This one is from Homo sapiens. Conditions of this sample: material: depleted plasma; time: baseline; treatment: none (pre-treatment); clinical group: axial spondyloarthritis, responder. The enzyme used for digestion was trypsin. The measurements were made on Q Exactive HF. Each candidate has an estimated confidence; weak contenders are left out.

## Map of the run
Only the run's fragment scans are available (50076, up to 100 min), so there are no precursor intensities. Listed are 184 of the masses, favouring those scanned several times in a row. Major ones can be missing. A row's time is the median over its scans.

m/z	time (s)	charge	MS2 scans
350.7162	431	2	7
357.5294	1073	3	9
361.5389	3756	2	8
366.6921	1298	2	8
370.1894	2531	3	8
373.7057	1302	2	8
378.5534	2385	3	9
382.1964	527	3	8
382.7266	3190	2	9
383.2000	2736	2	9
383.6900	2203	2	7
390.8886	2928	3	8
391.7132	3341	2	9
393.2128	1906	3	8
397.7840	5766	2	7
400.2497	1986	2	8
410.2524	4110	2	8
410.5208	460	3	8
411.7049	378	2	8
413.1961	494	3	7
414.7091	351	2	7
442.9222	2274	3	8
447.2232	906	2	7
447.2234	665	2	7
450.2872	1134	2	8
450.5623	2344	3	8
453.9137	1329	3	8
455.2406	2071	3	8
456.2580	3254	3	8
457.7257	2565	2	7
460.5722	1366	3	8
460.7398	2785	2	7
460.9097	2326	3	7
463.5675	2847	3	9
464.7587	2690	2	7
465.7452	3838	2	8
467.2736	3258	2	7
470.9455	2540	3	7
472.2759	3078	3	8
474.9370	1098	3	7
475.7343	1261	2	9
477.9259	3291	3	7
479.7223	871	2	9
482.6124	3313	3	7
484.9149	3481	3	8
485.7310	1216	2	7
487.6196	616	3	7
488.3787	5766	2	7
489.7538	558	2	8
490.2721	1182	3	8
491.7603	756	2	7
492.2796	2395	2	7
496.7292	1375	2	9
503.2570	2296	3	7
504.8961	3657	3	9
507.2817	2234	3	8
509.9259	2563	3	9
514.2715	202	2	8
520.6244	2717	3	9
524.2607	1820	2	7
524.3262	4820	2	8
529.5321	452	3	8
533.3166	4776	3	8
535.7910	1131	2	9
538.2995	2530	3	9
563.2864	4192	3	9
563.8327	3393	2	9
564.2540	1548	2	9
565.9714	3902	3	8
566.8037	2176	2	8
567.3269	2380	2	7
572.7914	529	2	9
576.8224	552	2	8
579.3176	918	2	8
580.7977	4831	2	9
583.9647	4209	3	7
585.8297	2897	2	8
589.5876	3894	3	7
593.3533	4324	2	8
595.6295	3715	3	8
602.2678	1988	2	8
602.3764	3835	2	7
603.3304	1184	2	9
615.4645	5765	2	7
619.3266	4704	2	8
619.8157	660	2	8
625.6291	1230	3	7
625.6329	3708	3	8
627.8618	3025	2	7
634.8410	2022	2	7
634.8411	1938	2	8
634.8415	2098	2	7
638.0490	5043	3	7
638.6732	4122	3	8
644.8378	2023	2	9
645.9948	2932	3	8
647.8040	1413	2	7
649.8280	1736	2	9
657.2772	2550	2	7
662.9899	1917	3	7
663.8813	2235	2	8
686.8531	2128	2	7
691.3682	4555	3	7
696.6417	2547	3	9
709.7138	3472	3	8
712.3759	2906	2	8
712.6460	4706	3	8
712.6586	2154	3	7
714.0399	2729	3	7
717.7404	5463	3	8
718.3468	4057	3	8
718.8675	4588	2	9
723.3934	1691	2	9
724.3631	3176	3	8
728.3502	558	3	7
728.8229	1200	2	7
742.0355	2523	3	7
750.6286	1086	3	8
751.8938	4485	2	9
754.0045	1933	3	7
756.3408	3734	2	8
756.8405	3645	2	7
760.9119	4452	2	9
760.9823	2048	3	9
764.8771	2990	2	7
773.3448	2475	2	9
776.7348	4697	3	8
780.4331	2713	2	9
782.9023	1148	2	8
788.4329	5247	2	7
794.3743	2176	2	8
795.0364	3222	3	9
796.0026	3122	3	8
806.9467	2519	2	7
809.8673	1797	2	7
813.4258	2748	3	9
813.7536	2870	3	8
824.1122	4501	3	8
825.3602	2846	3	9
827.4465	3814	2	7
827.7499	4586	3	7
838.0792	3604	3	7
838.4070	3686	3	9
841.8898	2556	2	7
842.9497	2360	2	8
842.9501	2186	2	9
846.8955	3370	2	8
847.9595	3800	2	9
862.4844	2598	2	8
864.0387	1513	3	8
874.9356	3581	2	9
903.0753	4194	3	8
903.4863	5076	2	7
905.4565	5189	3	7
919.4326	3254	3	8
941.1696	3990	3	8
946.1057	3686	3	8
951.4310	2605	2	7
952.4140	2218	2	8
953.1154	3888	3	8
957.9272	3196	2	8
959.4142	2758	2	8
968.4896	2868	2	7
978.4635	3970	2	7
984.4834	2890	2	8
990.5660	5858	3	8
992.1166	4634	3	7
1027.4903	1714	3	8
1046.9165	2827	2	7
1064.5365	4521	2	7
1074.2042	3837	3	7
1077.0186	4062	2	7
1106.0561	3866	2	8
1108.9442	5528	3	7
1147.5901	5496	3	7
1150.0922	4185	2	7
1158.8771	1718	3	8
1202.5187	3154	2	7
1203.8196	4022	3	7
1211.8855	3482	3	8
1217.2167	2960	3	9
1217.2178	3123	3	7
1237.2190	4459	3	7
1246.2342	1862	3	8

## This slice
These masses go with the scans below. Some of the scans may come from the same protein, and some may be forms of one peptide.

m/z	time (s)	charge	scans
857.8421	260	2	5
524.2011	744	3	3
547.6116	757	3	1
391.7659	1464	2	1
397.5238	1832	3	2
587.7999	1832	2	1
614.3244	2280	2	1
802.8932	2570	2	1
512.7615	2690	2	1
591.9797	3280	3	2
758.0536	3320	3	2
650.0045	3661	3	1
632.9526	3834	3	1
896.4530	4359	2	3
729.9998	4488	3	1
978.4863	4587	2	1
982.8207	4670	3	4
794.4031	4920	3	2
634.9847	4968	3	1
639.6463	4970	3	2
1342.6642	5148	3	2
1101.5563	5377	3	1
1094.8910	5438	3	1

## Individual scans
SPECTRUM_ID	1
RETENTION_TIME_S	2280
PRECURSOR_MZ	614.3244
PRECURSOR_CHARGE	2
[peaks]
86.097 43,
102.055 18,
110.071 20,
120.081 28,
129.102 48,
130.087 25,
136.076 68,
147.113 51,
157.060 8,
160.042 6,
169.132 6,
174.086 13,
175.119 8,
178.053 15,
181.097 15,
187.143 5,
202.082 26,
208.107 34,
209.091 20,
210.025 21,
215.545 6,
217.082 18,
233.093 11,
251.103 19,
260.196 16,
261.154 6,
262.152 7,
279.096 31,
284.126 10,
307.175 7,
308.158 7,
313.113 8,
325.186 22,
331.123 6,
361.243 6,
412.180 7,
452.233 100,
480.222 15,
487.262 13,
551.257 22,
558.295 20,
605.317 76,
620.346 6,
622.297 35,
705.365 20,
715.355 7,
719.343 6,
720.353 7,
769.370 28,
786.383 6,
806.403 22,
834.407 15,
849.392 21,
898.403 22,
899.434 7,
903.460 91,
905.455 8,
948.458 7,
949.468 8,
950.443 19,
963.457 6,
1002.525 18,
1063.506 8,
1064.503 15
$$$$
Possible peptides: {"QPVPGQ(deam)QMTLK": 0.90, "QPVPGQQ(deam)MTLK": 0.10}
From: Complement C3 (C3, P01024)
Fragment matches for the first candidate:
y8 2+: 452.233
y8: 903.460
precursor-H2O 2+: 605.317
y1: 147.113
y1-H2O: 129.102
immonium L/I: 86.097
b2-H2O: 208.107
y1-NH3: 130.087
y7: 806.403
b3: 325.186
b8-H2O: 849.392
b2-NH3: 209.091
b9-H2O: 950.443
y9: 1002.525
y2: 260.196
b10-NH3: 1064.503
int MT: 233.093
int PGQ(deam): 284.126
b3-NH3: 308.158
int PGQ(deam)Q: 412.180
b3-H2O: 307.175
y3: 361.243
y5: 620.346

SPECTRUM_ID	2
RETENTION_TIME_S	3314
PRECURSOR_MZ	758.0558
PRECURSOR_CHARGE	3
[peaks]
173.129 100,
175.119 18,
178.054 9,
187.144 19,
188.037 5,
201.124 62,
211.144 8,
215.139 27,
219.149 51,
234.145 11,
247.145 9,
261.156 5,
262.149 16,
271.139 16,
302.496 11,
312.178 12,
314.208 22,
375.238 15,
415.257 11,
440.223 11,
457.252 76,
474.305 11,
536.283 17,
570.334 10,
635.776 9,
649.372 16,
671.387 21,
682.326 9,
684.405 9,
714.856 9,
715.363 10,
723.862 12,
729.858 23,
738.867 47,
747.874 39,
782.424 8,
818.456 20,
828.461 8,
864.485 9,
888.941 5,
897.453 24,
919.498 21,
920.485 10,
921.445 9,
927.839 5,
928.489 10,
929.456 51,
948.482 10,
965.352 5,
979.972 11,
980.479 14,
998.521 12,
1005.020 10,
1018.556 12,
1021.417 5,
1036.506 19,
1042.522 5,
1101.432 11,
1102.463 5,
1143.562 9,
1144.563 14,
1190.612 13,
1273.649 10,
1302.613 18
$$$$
Possible peptides: {"TVLTPATNHM(ox)GN(deam)VTFTIPANR": 0.75, "TVLTP(ox)ATNHMGN(deam)VTFTIPANR": 0.15}
From: Complement C3 (C3, P01024)
Fragment matches for the first candidate:
a2: 173.129
y4: 457.252
b2: 201.124
y17 2+: 929.456
int LT: 215.139
y17-CH4SO 2+: 897.453
b3: 314.208
y8: 919.498
y6: 671.387
y7: 818.456
y19 2+: 1036.506
int LT-CO: 187.144
y1: 175.119
y18 2+ M+1: 980.479
y11: 1190.612
y9: 1018.556
b4: 415.257
y4-NH3: 440.223
y18 2+: 979.972
y5: 570.334
y12-CH4SO: 1273.649
b18-NH3 2+: 948.482
b7: 684.405
int IP: 211.144

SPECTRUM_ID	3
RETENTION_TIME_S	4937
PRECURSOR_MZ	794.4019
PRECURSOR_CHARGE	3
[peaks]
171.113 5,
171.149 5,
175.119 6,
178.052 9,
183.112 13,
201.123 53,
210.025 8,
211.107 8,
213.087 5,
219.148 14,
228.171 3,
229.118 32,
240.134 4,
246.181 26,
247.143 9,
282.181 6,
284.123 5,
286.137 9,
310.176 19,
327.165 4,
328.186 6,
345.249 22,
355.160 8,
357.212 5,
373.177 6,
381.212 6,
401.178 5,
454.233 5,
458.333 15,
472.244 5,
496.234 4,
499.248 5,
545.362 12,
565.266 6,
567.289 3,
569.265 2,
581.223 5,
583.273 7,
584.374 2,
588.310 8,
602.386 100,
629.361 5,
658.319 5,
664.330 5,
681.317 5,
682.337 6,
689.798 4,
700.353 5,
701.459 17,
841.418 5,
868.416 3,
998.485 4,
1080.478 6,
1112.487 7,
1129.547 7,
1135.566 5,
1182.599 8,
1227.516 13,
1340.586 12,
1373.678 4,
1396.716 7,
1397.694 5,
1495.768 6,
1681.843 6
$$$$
Possible peptides: {"EVVADSVWVDVKDSC(triox)VGSLVVK": 0.80}
From: Complement C3 (C3, P01024), if the peptide is right
Fragment matches:
y6: 602.386
a2: 201.123
b2: 229.118
y2: 246.181
y3: 345.249
b3-H2O: 310.176
y7: 701.459
y4: 458.333
y5: 545.362
int VAD: 286.137
b2-H2O: 211.107
y11: 1182.599
b6-H2O: 583.273
b7-H2O: 682.337
b3: 328.186
y14: 1495.768
b4-H2O: 381.212
y15: 1681.843
int VGSL: 357.212
int WVD: 401.178
int VA: 171.113
b7: 700.353
y15 2+: 841.418
b5-H2O: 496.234
y2-H2O: 228.171
b8-H2O: 868.416
y6-H2O: 584.374

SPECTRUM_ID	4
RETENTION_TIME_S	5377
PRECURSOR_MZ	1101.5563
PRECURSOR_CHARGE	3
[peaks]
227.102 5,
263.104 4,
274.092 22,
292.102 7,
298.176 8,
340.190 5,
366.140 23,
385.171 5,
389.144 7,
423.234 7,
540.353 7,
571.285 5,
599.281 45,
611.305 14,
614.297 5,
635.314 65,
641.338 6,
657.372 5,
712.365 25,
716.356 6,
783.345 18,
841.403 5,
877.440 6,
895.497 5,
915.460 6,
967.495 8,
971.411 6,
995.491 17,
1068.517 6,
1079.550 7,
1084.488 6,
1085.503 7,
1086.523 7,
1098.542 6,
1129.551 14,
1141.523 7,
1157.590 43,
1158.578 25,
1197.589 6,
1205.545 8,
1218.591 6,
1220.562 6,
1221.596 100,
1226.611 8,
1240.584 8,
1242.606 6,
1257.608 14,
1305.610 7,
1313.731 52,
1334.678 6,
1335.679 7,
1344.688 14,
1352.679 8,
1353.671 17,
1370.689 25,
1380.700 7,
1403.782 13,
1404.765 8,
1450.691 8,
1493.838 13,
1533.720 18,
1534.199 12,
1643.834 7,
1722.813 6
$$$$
Possible peptides: {"QDSLSSQNQLGVLPLSWDIPELVNM(ox)GQW(kyn)K": 0.30}
From: Complement C3 (C3, P01024), if the peptide is right
Fragment matches:
y10: 1221.596
int PLSWD: 599.281
y10-CH4SO: 1157.590
int PLSWDI: 712.365
b13: 1370.689
y6: 783.345
y8: 995.491
b13-NH3: 1353.671
b12: 1257.608
y10 2+: 611.305
b13-H2O: 1352.679
b12-NH3: 1240.584
int PLS: 298.176
y11 M+1: 1335.679
int SWD: 389.144
b11-NH3: 1141.523
y11: 1334.678
y14: 1722.813
b10-NH3: 1084.488
b9-NH3: 971.411
y12-H2O 2+: 716.356

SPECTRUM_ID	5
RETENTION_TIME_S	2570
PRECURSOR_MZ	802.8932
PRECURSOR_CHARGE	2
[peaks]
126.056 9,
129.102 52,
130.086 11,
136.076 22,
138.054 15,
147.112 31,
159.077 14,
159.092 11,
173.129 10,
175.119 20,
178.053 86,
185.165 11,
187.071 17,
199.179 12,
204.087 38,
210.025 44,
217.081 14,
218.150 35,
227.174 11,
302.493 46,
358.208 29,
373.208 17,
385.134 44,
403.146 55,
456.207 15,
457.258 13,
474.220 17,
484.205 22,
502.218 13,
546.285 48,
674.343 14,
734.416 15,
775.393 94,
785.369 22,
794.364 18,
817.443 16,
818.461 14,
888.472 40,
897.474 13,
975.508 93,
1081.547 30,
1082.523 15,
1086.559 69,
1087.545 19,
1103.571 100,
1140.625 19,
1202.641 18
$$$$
Possible peptides: {"GEDTVQSLTQGDGVAK": 0.99}
From: Complement C3 (C3, P01024)
Fragment matches:
y11: 1103.571
y8: 775.393
y10: 975.508
y11-NH3: 1086.559
b4: 403.146
y1-H2O: 129.102
y6: 546.285
b4-H2O: 385.134
y9: 888.472
y2: 218.150
y1: 147.112
b5-H2O: 484.205
precursor-NH3 2+: 794.364
y12: 1202.641
a5: 474.220
b2: 187.071
a2: 159.077
y7: 674.343
int DT: 217.081
b5: 502.218
y1-NH3: 130.086

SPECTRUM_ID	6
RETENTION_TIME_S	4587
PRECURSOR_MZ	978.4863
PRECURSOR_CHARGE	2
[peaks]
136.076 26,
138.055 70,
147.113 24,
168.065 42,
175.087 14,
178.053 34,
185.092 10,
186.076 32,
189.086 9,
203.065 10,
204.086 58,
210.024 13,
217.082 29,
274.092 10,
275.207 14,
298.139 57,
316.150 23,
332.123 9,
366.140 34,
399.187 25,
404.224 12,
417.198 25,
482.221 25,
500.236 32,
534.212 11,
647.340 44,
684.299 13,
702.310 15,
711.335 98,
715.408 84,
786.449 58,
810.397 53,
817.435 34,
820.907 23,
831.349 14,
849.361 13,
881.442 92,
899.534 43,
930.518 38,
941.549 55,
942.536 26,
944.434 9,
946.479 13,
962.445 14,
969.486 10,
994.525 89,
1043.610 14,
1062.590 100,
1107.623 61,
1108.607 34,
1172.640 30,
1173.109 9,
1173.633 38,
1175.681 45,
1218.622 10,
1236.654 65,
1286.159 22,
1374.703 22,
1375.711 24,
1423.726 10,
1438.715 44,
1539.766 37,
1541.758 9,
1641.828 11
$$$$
Possible peptides: {"DSITTW(ox)EILAVSM(ox)SDKK": 0.90}
From: Complement C3 (C3, P01024)
Fragment matches:
y6: 711.335
y8: 881.442
y9: 994.525
y11: 1236.654
y10: 1107.623
b3-H2O: 298.139
y7: 810.397
y6-CH4SO: 647.340
y12: 1438.715
y9-CH4SO: 930.518
y13: 1539.766
y8-CH4SO: 817.435
b5-H2O: 500.236
b4: 417.198
b4-H2O: 399.187
y1: 147.113
y14 2+: 820.907
b3: 316.150
b6-H2O: 702.310
b8: 962.445
y10-CH4SO: 1043.610
y2: 275.207
b7-H2O: 831.349
b7: 849.361
precursor-CH4SO 2+: 946.479
y11-H2O: 1218.622
precursor-H2O 2+: 969.486
b2: 203.065
b8-H2O: 944.434
int W(ox)E: 332.123

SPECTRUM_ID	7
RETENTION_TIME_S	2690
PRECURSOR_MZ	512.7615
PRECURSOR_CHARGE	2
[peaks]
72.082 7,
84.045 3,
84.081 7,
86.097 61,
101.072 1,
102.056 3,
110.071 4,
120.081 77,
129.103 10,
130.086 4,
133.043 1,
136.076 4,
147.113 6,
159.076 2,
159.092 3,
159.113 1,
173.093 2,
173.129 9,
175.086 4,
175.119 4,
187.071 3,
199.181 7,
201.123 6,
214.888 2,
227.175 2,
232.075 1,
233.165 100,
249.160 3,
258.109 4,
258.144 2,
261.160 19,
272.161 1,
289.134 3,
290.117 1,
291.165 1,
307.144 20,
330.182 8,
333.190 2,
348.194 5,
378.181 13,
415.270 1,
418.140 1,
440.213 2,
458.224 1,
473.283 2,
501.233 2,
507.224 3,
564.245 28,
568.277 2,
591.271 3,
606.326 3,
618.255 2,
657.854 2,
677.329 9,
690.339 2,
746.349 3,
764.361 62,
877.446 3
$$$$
Possible peptides: {"FISLGEAC(cam)K": 0.99}
From: Complement C3 (C3, P01024)
Fragment matches:
a2: 233.165
immonium F: 120.081
y7: 764.361
immonium L/I: 86.097
y5: 564.245
y2: 307.144
b2: 261.160
y3: 378.181
y1-H2O: 129.103
y6: 677.329
int IS-CO: 173.129
b3-H2O: 330.182
immonium K-NH3: 84.081
y1: 147.113
int IS: 201.123
b3: 348.194
int GEA: 258.109
y1-NH3: 130.086
y8: 877.446
y2-H2O: 289.134
int GE: 187.071
immonium E: 102.056
immonium E-H2O: 84.045
y7-H2O: 746.349
y4: 507.224
int SLG: 258.144
int GE-CO: 159.076
int GEAC(cam): 418.140
immonium C(cam): 133.043
int AC(cam): 232.075
y2-NH3: 290.117

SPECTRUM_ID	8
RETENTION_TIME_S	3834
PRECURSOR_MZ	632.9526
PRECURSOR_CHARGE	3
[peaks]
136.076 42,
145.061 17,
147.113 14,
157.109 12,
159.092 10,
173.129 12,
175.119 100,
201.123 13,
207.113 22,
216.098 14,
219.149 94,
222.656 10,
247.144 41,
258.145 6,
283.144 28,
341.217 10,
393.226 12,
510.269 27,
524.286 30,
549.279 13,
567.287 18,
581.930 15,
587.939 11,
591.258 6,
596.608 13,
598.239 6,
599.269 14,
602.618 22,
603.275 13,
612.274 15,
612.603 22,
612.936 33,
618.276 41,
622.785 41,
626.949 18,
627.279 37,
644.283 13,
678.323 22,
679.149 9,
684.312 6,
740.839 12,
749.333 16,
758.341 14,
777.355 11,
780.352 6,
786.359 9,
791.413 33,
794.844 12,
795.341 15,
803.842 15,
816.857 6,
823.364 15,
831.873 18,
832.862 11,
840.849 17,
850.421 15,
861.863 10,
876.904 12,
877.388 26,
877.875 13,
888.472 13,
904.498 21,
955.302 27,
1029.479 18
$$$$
Possible peptides: no peptide assigned

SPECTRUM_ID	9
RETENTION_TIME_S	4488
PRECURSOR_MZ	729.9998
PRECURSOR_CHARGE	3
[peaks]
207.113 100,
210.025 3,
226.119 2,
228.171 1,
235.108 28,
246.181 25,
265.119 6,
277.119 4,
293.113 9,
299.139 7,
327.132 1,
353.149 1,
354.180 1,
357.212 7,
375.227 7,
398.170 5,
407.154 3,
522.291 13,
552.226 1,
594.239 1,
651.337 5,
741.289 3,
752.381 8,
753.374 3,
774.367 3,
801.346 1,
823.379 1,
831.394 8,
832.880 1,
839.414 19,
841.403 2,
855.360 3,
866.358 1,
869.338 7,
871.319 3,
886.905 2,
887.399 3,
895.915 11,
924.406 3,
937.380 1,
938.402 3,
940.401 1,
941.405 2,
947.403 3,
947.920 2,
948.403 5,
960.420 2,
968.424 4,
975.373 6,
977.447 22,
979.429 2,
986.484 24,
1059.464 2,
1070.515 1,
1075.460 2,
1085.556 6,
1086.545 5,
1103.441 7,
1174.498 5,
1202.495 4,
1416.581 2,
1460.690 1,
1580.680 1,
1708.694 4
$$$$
Possible peptides: no confident match

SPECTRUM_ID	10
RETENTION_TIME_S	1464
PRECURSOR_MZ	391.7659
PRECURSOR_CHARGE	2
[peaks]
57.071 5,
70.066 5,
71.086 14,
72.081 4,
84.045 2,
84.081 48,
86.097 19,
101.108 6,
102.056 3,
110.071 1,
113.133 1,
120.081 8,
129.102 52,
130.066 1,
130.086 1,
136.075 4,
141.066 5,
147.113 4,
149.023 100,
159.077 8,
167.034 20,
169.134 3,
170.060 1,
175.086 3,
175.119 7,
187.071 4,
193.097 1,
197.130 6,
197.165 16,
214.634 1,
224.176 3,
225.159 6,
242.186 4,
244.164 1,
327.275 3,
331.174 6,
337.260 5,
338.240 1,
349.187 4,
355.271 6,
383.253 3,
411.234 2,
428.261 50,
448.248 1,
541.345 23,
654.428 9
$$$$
Possible peptides: {"KLLPVGR": 0.95}
From: Complement C3 (C3, P01024)
Fragment matches:
y4: 428.261
immonium K-NH3: 84.081
y5: 541.345
immonium L/I: 86.097
y6: 654.428
y1: 175.119
b2-NH3: 225.159
b3: 355.271
a1: 101.108
immonium P: 70.066
b3-H2O: 337.260
b2: 242.186
immonium V: 72.081
precursor-NH3 2+: 383.253
b2-H2O: 224.176
a3: 327.275
y4-NH3: 411.234
b3-NH3: 338.240
y4 2+: 214.634

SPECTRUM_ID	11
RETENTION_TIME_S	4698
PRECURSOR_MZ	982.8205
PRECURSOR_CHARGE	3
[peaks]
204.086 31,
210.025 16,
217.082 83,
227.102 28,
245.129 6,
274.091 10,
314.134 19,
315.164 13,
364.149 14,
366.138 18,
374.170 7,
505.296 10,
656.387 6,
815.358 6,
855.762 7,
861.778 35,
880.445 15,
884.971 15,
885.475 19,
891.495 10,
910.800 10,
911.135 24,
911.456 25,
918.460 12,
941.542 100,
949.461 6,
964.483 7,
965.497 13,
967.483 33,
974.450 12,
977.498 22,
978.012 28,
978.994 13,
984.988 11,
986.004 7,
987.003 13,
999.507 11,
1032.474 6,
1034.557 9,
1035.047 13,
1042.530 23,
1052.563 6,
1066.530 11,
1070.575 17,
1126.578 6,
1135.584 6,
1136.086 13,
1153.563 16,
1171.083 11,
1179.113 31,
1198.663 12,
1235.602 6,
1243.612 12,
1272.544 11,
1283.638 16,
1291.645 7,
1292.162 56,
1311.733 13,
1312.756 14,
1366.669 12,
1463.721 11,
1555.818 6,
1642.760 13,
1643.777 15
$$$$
Possible peptides: {"SEFPESW(ox)LWNVEDLKEPPKNGISTK": 0.85, "SEFPESWLW(ox)NVEDLKEPPKNGISTK": 0.05}
From: Complement C3 (C3, P01024)
Fragment matches for the first candidate:
y9: 941.542
b2: 217.082
y22 2+: 1292.162
y20 2+: 1179.113
y17 2+: 978.012
y23 3+ M+1: 911.135
y16 2+ M+1: 885.475
int PES: 314.134
y10: 1070.575
y22-NH3 2+: 1283.638
y16 2+: 884.971
b3: 364.149
y19 2+ M+1: 1136.086
y21 2+: 1243.612
y11: 1198.663
y23 3+: 910.800
y5: 505.296
y18 2+: 1034.557
int EFP: 374.170
y19 2+: 1135.584
y10-H2O: 1052.563
y19-H2O 2+: 1126.578
y14: 1555.818
y12 2+: 656.387

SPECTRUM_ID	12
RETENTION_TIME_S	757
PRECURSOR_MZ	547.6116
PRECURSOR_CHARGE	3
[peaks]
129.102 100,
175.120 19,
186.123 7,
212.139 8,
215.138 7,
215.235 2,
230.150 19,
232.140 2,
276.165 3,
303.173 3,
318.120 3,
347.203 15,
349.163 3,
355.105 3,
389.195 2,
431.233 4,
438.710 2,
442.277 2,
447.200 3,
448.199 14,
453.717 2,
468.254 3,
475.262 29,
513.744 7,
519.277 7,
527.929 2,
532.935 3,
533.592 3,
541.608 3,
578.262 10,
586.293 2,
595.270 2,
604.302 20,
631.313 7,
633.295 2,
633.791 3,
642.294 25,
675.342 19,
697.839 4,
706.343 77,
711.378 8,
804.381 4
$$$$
Possible peptides: {"TKKQELSEAEQATR plus a sodium ion in place of a proton (+21.982 Da), site not determined": 0.90}
From: Complement C3 (C3, P01024)
Fragment matches:
y12 2+: 706.343
y4: 475.262
y11 2+: 642.294
y5: 604.302
y6: 675.342
b2: 230.150
y1: 175.120
y3: 347.203
y8-H2O 2+: 448.199
y10 2+: 578.262
b2-H2O: 212.139
y9 2+: 513.744
y2: 276.165
precursor-H2O 3+: 541.608
y11-H2O 2+ M+1: 633.791
y11-H2O 2+: 633.295
y5-H2O: 586.293

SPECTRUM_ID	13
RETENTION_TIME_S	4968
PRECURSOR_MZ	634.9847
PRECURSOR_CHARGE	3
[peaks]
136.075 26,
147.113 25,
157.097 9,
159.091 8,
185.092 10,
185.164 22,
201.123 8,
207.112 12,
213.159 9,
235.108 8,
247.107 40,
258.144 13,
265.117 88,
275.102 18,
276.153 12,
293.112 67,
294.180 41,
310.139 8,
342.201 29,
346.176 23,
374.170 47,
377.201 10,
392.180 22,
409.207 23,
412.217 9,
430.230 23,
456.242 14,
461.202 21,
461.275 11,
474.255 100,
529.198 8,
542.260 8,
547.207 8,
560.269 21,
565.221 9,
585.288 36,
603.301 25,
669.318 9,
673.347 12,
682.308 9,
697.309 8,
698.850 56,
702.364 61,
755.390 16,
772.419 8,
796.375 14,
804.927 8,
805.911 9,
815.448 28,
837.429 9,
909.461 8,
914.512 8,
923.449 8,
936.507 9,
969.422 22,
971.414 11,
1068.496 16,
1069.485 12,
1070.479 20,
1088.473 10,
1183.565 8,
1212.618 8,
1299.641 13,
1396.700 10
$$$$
Possible peptides: {"EYVLPSFEVIVEPTEK + an aluminium ion in place of three protons (+23.958 Da) (site open)": 0.90}
From: Complement C3 (C3, P01024)
Fragment matches:
y4: 474.255
a2: 265.117
b2: 293.112
y6: 702.364
b3-H2O: 374.170
y5-H2O: 585.288
int IVE: 342.201
y7: 815.448
immonium Y: 136.075
y5: 603.301
y1: 147.113
b3: 392.180
int VL-CO: 185.164
b9-H2O: 1070.479
b2-H2O: 275.102
y4-H2O: 456.242
y2-H2O: 258.144
int SF-CO: 207.112
y2: 276.153
b8-H2O: 971.414
b9: 1088.473
int PS: 185.092
y3: 377.201
int VL: 213.159
int PS-CO: 157.097
y14 2+: 805.911
y8: 914.512
int PSFE(al)VI: 697.309
int SF: 235.108
b10-H2O: 1183.565

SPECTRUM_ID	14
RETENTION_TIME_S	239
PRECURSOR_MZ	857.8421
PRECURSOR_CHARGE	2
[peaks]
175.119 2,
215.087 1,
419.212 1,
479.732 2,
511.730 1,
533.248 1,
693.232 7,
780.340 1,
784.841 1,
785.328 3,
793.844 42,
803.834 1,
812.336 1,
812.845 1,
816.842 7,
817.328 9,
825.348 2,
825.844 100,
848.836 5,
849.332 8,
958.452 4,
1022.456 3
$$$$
Possible peptides: {"KC(cam)C(cam)EDGM(ox)RENPM(ox)R": 0.90}
From: Complement C3 (C3, P01024)
Fragment matches:
precursor-CH4SO 2+: 825.844
precursor-NH3 2+: 849.332
b5: 693.232
precursor-H2O 2+: 848.836
y8-CH4SO: 958.452
y8: 1022.456
y1: 175.119
y8-CH4SO 2+: 479.732
y3: 419.212
y4: 533.248
y8 2+: 511.730

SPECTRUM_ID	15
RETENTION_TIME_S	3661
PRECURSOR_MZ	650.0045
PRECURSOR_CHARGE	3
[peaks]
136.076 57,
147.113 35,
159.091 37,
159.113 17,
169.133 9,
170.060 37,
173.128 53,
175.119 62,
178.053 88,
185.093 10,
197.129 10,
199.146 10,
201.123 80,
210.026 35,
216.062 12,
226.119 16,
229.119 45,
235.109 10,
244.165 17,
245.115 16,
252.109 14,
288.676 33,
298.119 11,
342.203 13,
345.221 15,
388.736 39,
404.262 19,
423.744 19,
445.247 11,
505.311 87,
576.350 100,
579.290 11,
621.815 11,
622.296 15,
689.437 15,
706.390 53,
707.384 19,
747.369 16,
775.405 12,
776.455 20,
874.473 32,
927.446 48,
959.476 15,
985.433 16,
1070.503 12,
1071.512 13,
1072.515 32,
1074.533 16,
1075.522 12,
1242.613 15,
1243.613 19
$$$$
Possible peptides: {"VELLHNPAFC(triox)SLATTKR": 0.90}
From: Complement C3 (C3, P01024)
Fragment matches:
y5: 576.350
y4: 505.311
a2: 201.123
y1: 175.119
b6: 706.390
y8: 927.446
b2: 229.119
y7 2+: 388.736
y5 2+: 288.676
b8: 874.473
y7: 776.455
y11 M+1: 1243.613
y3: 404.262
y9: 1074.533
y13 2+: 747.369
y6 2+: 345.221
y6: 689.437
y11: 1242.613
int HN: 252.109
b3: 342.203
y11 2+: 621.815

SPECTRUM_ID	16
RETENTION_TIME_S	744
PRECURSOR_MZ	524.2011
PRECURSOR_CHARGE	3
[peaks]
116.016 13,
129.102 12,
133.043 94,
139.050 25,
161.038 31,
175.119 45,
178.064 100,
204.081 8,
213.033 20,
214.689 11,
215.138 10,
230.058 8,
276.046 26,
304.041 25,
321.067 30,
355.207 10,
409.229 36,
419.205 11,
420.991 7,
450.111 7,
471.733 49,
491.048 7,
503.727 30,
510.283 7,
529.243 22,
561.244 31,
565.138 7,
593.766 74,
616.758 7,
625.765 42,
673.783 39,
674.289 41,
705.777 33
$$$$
Possible peptides: {"C(cam)C(cam)EDGMRENPM(ox)R": 0.90, "C(cam)C(cam)EDGM(ox)RENPMR": 0.10}
From: Complement C3 (C3, P01024)
Fragment matches for the first candidate:
a1: 133.043
y10-CH4SO 2+: 593.766
y8-CH4SO 2+: 471.733
y1: 175.119
y10 2+: 625.765
y11-CH4SO 2+ M+1: 674.289
y11-CH4SO 2+: 673.783
y11 2+: 705.777
y9 2+: 561.244
y8 2+: 503.727
b2: 321.067
y9-CH4SO 2+: 529.243
y3: 419.205
y3-CH4SO: 355.207
y10-H2O 2+: 616.758
b4: 565.138
b3: 450.111

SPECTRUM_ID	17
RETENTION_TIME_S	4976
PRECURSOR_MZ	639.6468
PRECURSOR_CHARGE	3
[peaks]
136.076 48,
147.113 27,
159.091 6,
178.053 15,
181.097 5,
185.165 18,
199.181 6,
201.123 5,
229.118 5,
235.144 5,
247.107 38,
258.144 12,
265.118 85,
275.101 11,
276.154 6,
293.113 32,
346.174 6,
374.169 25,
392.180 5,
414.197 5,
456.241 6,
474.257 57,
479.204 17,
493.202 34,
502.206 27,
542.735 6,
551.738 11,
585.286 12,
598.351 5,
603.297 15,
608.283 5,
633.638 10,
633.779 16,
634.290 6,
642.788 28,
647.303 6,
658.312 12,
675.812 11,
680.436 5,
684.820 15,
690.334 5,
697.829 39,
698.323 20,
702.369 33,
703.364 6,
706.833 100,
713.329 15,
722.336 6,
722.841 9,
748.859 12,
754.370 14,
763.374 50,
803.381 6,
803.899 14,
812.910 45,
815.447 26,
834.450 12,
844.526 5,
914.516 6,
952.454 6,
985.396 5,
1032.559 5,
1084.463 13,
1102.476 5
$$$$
Relative to scan 13, the neutral mass is about 13.99 Da heavier. The peaks in common include scan 13's b3, y1, y2, y4, y5, y6, y7 and y8. Shifted by that mass, divided by the ion's charge: that scan's b9 to 1102.476, y14 2+ to 812.910.
Possible peptides: {"EYVLPSFEVIVEPTEK with a potassium ion in place of a proton (+37.956 Da); the site is not settled": 0.90}
From: Complement C3 (C3, P01024)
Fragment matches:
y12 2+: 706.833
a2: 265.118
y4: 474.257
y13 2+: 763.374
immonium Y: 136.076
y14 2+: 812.910
y12-H2O 2+: 697.829
y6: 702.369
b2: 293.113
y1: 147.113
y7: 815.447
b3-H2O: 374.169
y12-NH3 2+: 698.323
y5: 603.297
y14-H2O 2+: 803.899
y13-H2O 2+: 754.370
b9-H2O: 1084.463
y5-H2O: 585.286
y2-H2O: 258.144
y11 2+: 658.312
b2-H2O: 275.101
precursor-H2O 3+: 633.638
y2: 276.154
y8: 914.516
y4-H2O: 456.241
y4-NH3 2+: 229.118
b3: 392.180
b8-H2O: 985.396
b9: 1102.476

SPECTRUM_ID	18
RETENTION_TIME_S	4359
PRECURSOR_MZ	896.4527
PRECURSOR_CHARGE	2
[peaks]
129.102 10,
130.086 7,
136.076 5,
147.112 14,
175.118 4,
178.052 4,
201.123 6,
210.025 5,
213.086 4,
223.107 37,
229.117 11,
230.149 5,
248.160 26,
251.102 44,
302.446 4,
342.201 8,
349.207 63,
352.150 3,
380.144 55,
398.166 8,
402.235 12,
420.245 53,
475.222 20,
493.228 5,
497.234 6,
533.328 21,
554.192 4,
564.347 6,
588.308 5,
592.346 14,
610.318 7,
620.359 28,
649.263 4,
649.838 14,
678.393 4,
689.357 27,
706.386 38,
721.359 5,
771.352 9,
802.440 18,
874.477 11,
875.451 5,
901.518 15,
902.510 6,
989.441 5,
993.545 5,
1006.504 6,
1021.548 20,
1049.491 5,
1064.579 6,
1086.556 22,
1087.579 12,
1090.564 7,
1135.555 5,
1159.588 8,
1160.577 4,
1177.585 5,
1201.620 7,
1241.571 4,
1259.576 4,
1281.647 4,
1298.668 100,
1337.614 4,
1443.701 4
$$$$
Against scan 15, this peptide measures about 156.10 Da lighter. Recurring here: scan 15's b2, b3, b6 and b8. Moved by the same mass: that scan's y3 to 248.160 (y2 here), y4 to 349.207 (y3 here), y5 to 420.245 (y4 here), y6 to 533.328 (y5 here), y7 to 620.359 (y6 here).
Possible peptides: {"VELLHNPAFC(triox)SLATTK": 0.90}
From: Complement C3 (C3, P01024)
Fragment matches:
y3: 349.207
y4: 420.245
b6: 706.386
y6: 620.359
b6-NH3: 689.357
y2: 248.160
y5: 533.328
b9: 1021.548
y1: 147.112
b5: 592.346
y4-H2O: 402.235
b8: 874.477
b2: 229.117
y1-H2O: 129.102
y7: 771.352
b3: 342.201
y1-NH3: 130.086
a5: 564.347
a2: 201.123
a9: 993.545
y2-H2O: 230.149
a6: 678.393
y12: 1337.614
b13: 1443.701
b11: 1259.576
int PAFC(triox)S: 554.192
b11-H2O: 1241.571

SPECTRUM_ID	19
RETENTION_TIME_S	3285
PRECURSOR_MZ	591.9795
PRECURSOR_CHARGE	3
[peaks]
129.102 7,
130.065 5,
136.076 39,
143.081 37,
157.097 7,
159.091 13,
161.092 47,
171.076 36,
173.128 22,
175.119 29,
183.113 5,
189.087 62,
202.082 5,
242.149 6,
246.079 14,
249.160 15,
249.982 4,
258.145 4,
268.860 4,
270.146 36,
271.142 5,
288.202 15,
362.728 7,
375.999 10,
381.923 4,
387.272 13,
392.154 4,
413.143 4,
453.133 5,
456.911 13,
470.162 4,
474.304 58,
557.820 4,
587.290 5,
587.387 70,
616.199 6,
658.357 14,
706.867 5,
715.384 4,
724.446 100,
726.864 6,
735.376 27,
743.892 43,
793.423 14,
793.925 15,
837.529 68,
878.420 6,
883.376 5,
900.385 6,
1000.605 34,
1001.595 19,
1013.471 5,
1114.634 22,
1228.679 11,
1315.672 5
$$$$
Possible peptides: {"STVGNSNNYLHLSVLR": 0.99}
From: Complement C3 (C3, P01024)
Fragment matches:
y6: 724.446
y5: 587.387
y7: 837.529
b2: 189.087
y4: 474.304
a2: 161.092
y13 2+: 743.892
immonium Y: 136.076
b2-H2O: 171.076
b3-H2O: 270.146
y8: 1000.605
y1: 175.119
y13-NH3 2+: 735.376
y9: 1114.634
y14 2+ M+1: 793.925
y2: 288.202
y14 2+: 793.423
y11 2+: 658.357
y3: 387.272
y10: 1228.679
int VG: 157.097
int VG-CO: 129.102
y6 2+: 362.728
int VGN: 271.142
int NS: 202.082
y12-NH3 2+: 706.867
y12 2+: 715.384
int NNY: 392.154
int TVG: 258.145
y9 2+: 557.820

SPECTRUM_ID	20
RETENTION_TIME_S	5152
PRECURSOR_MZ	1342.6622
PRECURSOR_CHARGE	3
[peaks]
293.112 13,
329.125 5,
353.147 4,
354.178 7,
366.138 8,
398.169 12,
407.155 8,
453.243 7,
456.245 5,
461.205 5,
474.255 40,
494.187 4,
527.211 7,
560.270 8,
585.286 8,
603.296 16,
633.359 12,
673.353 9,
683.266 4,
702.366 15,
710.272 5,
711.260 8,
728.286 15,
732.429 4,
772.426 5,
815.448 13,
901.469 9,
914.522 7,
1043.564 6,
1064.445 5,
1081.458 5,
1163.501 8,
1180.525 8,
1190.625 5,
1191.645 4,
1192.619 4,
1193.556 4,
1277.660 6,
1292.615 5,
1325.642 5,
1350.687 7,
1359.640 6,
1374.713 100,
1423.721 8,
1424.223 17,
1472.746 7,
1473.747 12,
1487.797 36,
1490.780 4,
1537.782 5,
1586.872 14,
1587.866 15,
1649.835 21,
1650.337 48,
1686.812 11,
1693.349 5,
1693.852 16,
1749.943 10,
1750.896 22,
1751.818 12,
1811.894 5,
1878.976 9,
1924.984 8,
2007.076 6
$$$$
Compared with scan 17, this peptide measures about 2109.05 Da heavier. The peaks in common include that scan's y4, y5, y6, y7 and y8.
Possible peptides: {"AYYENSPQQVFSTEFEVKEYVLPSFEVIVEPTEK": 0.99}
From: Complement C3 (C3, P01024)
Fragment matches:
y12: 1374.713
y28 2+ M+1: 1650.337
y4: 474.255
y13: 1487.797
y28 2+: 1649.835
y24 2+ M+1: 1424.223
y5: 603.296
y29 2+ M+1: 1693.852
b6: 728.286
y6: 702.366
y14 M+1: 1587.866
y14: 1586.872
int YE: 293.112
y7: 815.448
b3: 398.169
y15: 1749.943
y16: 1878.976
int PSFEVI: 673.353
b10: 1180.525
b10-NH3: 1163.501
y24 2+: 1423.721
int YEN: 407.155
y5-H2O: 585.286
b6-NH3: 711.260
int PSFEV: 560.270
b4: 527.211
int PQQ: 354.178
y8: 914.522
int PQQV: 453.243
y9: 1043.564
y11: 1277.660
y17: 2007.076
int PSFE: 461.205
b9-NH3: 1064.445
y4-H2O: 456.245
y29 2+: 1693.349
b6-H2O: 710.272
b9: 1081.458
y10: 1190.625
y20 2+: 1191.645
int YENS: 494.187

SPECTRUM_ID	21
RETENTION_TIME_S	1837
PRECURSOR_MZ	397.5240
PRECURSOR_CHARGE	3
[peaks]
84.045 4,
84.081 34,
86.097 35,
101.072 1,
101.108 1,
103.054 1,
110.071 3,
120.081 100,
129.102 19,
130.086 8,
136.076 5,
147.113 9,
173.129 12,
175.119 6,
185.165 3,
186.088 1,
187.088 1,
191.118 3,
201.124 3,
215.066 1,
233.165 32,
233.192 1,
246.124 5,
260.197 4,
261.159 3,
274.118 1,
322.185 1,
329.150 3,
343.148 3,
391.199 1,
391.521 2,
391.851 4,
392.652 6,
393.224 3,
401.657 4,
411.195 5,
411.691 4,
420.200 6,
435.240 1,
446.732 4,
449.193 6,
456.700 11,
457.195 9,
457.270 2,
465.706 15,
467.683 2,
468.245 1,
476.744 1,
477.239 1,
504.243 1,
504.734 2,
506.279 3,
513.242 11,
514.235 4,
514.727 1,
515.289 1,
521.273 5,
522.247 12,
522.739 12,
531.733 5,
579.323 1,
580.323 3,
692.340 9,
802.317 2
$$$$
Possible peptides: {"FISLGEAC(cam)KK and a calcium ion in place of two protons (+37.947 Da), position not fixed by the fragments": 0.90}
From: Complement C3 (C3, P01024)
Fragment matches:
immonium F: 120.081
immonium L/I: 86.097
immonium K-NH3: 84.081
a2: 233.165
y1-H2O: 129.102
y8 2+: 465.706
int IS-CO: 173.129
y9 2+: 522.247
y8-H2O 2+: 456.700
y9-H2O 2+: 513.242
y8-NH3 2+: 457.195
y1: 147.113
y1-NH3: 130.086
precursor-NH3 3+: 391.851
b2: 261.159
y4: 506.279
int IS: 201.124
precursor-H2O 3+: 391.521
y3: 435.240
immonium K: 101.108

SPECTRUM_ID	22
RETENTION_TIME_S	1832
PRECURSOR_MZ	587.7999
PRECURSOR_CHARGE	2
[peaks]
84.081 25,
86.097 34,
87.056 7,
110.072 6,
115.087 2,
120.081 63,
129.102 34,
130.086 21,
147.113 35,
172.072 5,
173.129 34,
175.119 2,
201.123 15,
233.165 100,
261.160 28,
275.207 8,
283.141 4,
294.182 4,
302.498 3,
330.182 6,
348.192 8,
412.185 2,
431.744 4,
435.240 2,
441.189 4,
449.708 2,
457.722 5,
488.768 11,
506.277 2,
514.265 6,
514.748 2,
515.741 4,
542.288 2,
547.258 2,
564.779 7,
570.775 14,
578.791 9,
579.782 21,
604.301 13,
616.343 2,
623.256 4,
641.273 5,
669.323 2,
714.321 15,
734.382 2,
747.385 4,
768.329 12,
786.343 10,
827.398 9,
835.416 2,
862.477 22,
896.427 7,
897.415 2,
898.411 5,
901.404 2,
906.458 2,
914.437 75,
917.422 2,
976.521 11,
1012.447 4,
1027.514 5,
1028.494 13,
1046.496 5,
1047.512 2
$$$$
Compared with scan 21, this peptide measures about 15.96 Da lighter. Shared peaks include that scan's b2, y1, y3 and y4. Shifted by that mass, divided by the ion's charge: that scan's y8 2+ to 457.722, y9 2+ to 514.265.
Possible peptides: {"FISLGEAC(cam)KK with a sodium ion in place of a proton (+21.982 Da) (unlocalised)": 0.90}
From: Complement C3 (C3, P01024)
Fragment matches:
a2: 233.165
y8: 914.437
immonium F: 120.081
y1: 147.113
int IS-CO: 173.129
y1-H2O: 129.102
immonium L/I: 86.097
b2: 261.160
immonium K-NH3: 84.081
y1-NH3: 130.086
y6: 714.321
int IS: 201.123
b9: 1028.494
y7: 827.398
precursor-H2O 2+: 578.791
y2: 275.207
b3: 348.192
y8-H2O: 896.427
b3-H2O: 330.182
y9 2+: 514.265
y8 2+: 457.722
y9: 1027.514
b9 2+: 514.748
y3: 435.240
y8-NH3: 897.415
y4: 506.277
b6: 669.323

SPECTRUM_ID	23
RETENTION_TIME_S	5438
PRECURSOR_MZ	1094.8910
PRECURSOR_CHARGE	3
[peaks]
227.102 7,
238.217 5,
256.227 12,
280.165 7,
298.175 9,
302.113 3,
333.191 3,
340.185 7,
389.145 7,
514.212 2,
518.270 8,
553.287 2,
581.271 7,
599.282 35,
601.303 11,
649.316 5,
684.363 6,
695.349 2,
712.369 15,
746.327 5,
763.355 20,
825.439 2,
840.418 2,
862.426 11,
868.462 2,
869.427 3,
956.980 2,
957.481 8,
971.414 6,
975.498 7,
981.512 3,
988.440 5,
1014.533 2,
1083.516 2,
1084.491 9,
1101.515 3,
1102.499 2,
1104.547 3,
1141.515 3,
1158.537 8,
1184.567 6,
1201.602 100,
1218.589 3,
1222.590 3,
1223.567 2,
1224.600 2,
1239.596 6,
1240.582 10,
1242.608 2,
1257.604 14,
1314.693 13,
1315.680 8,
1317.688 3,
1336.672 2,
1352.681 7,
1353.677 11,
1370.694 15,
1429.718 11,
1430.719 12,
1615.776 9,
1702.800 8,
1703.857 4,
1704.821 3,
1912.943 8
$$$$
Possible peptides: {"QDSLSSQNQLGVLPLSWDIPELVNMGQWK": 0.99}
From: Complement C3 (C3, P01024)
Fragment matches:
y10: 1201.602
int PLSWD: 599.282
y6: 763.355
int PLSWDI: 712.369
b13: 1370.694
b12: 1257.604
y11: 1314.693
y12 M+1: 1430.719
y12: 1429.718
b13-NH3: 1353.677
y10 2+: 601.303
y7: 862.426
b12-NH3: 1240.582
int PLS: 298.175
y13: 1615.776
b10-NH3: 1084.491
y16: 1912.943
y4: 518.270
y14: 1702.800
b11: 1158.537
int PE: 227.102
int SWD: 389.145
b13-H2O: 1352.681
int PLS-H2O: 280.165
int IPE: 340.185
y8: 975.498
y10-NH3: 1184.567
b9-NH3: 971.414
b12-H2O: 1239.596
b7: 746.327
b9: 988.440
y5: 649.316
int WD: 302.113
y9: 1104.547
y2: 333.191
b10: 1101.515
b11-NH3: 1141.515
b5-NH3: 514.212
b10-H2O: 1083.516
y16 2+: 956.980

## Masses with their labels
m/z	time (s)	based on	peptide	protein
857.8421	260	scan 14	KC(cam)C(cam)EDGM(ox)RENPM(ox)R	C3
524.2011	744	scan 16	C(cam)C(cam)EDGMRENPM(ox)R (site uncertain)	C3
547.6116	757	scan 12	TKKQELSEAEQATR with a sodium ion in place of a proton (+21.982 Da); the site is not settled	C3
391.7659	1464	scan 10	KLLPVGR	C3
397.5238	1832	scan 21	FISLGEAC(cam)KK with a calcium ion in place of two protons (+37.947 Da) (unlocalised)	C3
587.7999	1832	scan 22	FISLGEAC(cam)KK with a sodium ion in place of a proton (+21.982 Da) (unlocalised)	C3
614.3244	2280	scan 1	QPVPGQ(deam)QMTLK (site uncertain)	C3
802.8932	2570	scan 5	GEDTVQSLTQGDGVAK	C3
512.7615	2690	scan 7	FISLGEAC(cam)K	C3
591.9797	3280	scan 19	STVGNSNNYLHLSVLR	C3
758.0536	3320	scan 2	TVLTPATNHM(ox)GN(deam)VTFTIPANR (site uncertain)	C3
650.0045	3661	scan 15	VELLHNPAFC(triox)SLATTKR	C3
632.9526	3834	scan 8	unlabelled	-
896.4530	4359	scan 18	VELLHNPAFC(triox)SLATTK	C3
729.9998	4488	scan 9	unlabelled	-
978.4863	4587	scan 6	DSITTW(ox)EILAVSM(ox)SDKK	C3
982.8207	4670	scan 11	SEFPESW(ox)LWNVEDLKEPPKNGISTK (site uncertain)	C3
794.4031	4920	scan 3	EVVADSVWVDVKDSC(triox)VGSLVVK (uncertain)	C3, if the peptide is right
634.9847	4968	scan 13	EYVLPSFEVIVEPTEK plus an aluminium ion in place of three protons (+23.958 Da), site not determined	C3
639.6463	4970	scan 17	EYVLPSFEVIVEPTEK with a potassium ion in place of a proton (+37.956 Da) (unlocalised)	C3
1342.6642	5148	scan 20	AYYENSPQQVFSTEFEVKEYVLPSFEVIVEPTEK	C3
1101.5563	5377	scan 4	QDSLSSQNQLGVLPLSWDIPELVNM(ox)GQW(kyn)K (only a guess)	C3, if the peptide is right
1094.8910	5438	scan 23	QDSLSSQNQLGVLPLSWDIPELVNMGQWK	C3

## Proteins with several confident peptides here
- Scans 1, 2, 5, 6, 7, 10, 11, 12, 13, 14, 15, 16, 17, 18, 19, 20, 21, 22 and 23: 17 peptides of Complement C3 (C3, P01024). These scans cover residues 74-94, 155-161, 177-205, 208-241, 393-408, 426-439, 447-462, 574-584, 692-704, 713-722, 765-789, 797-813 and 864-880 of its 1663 residues. Scans 3 and 4 may belong here too.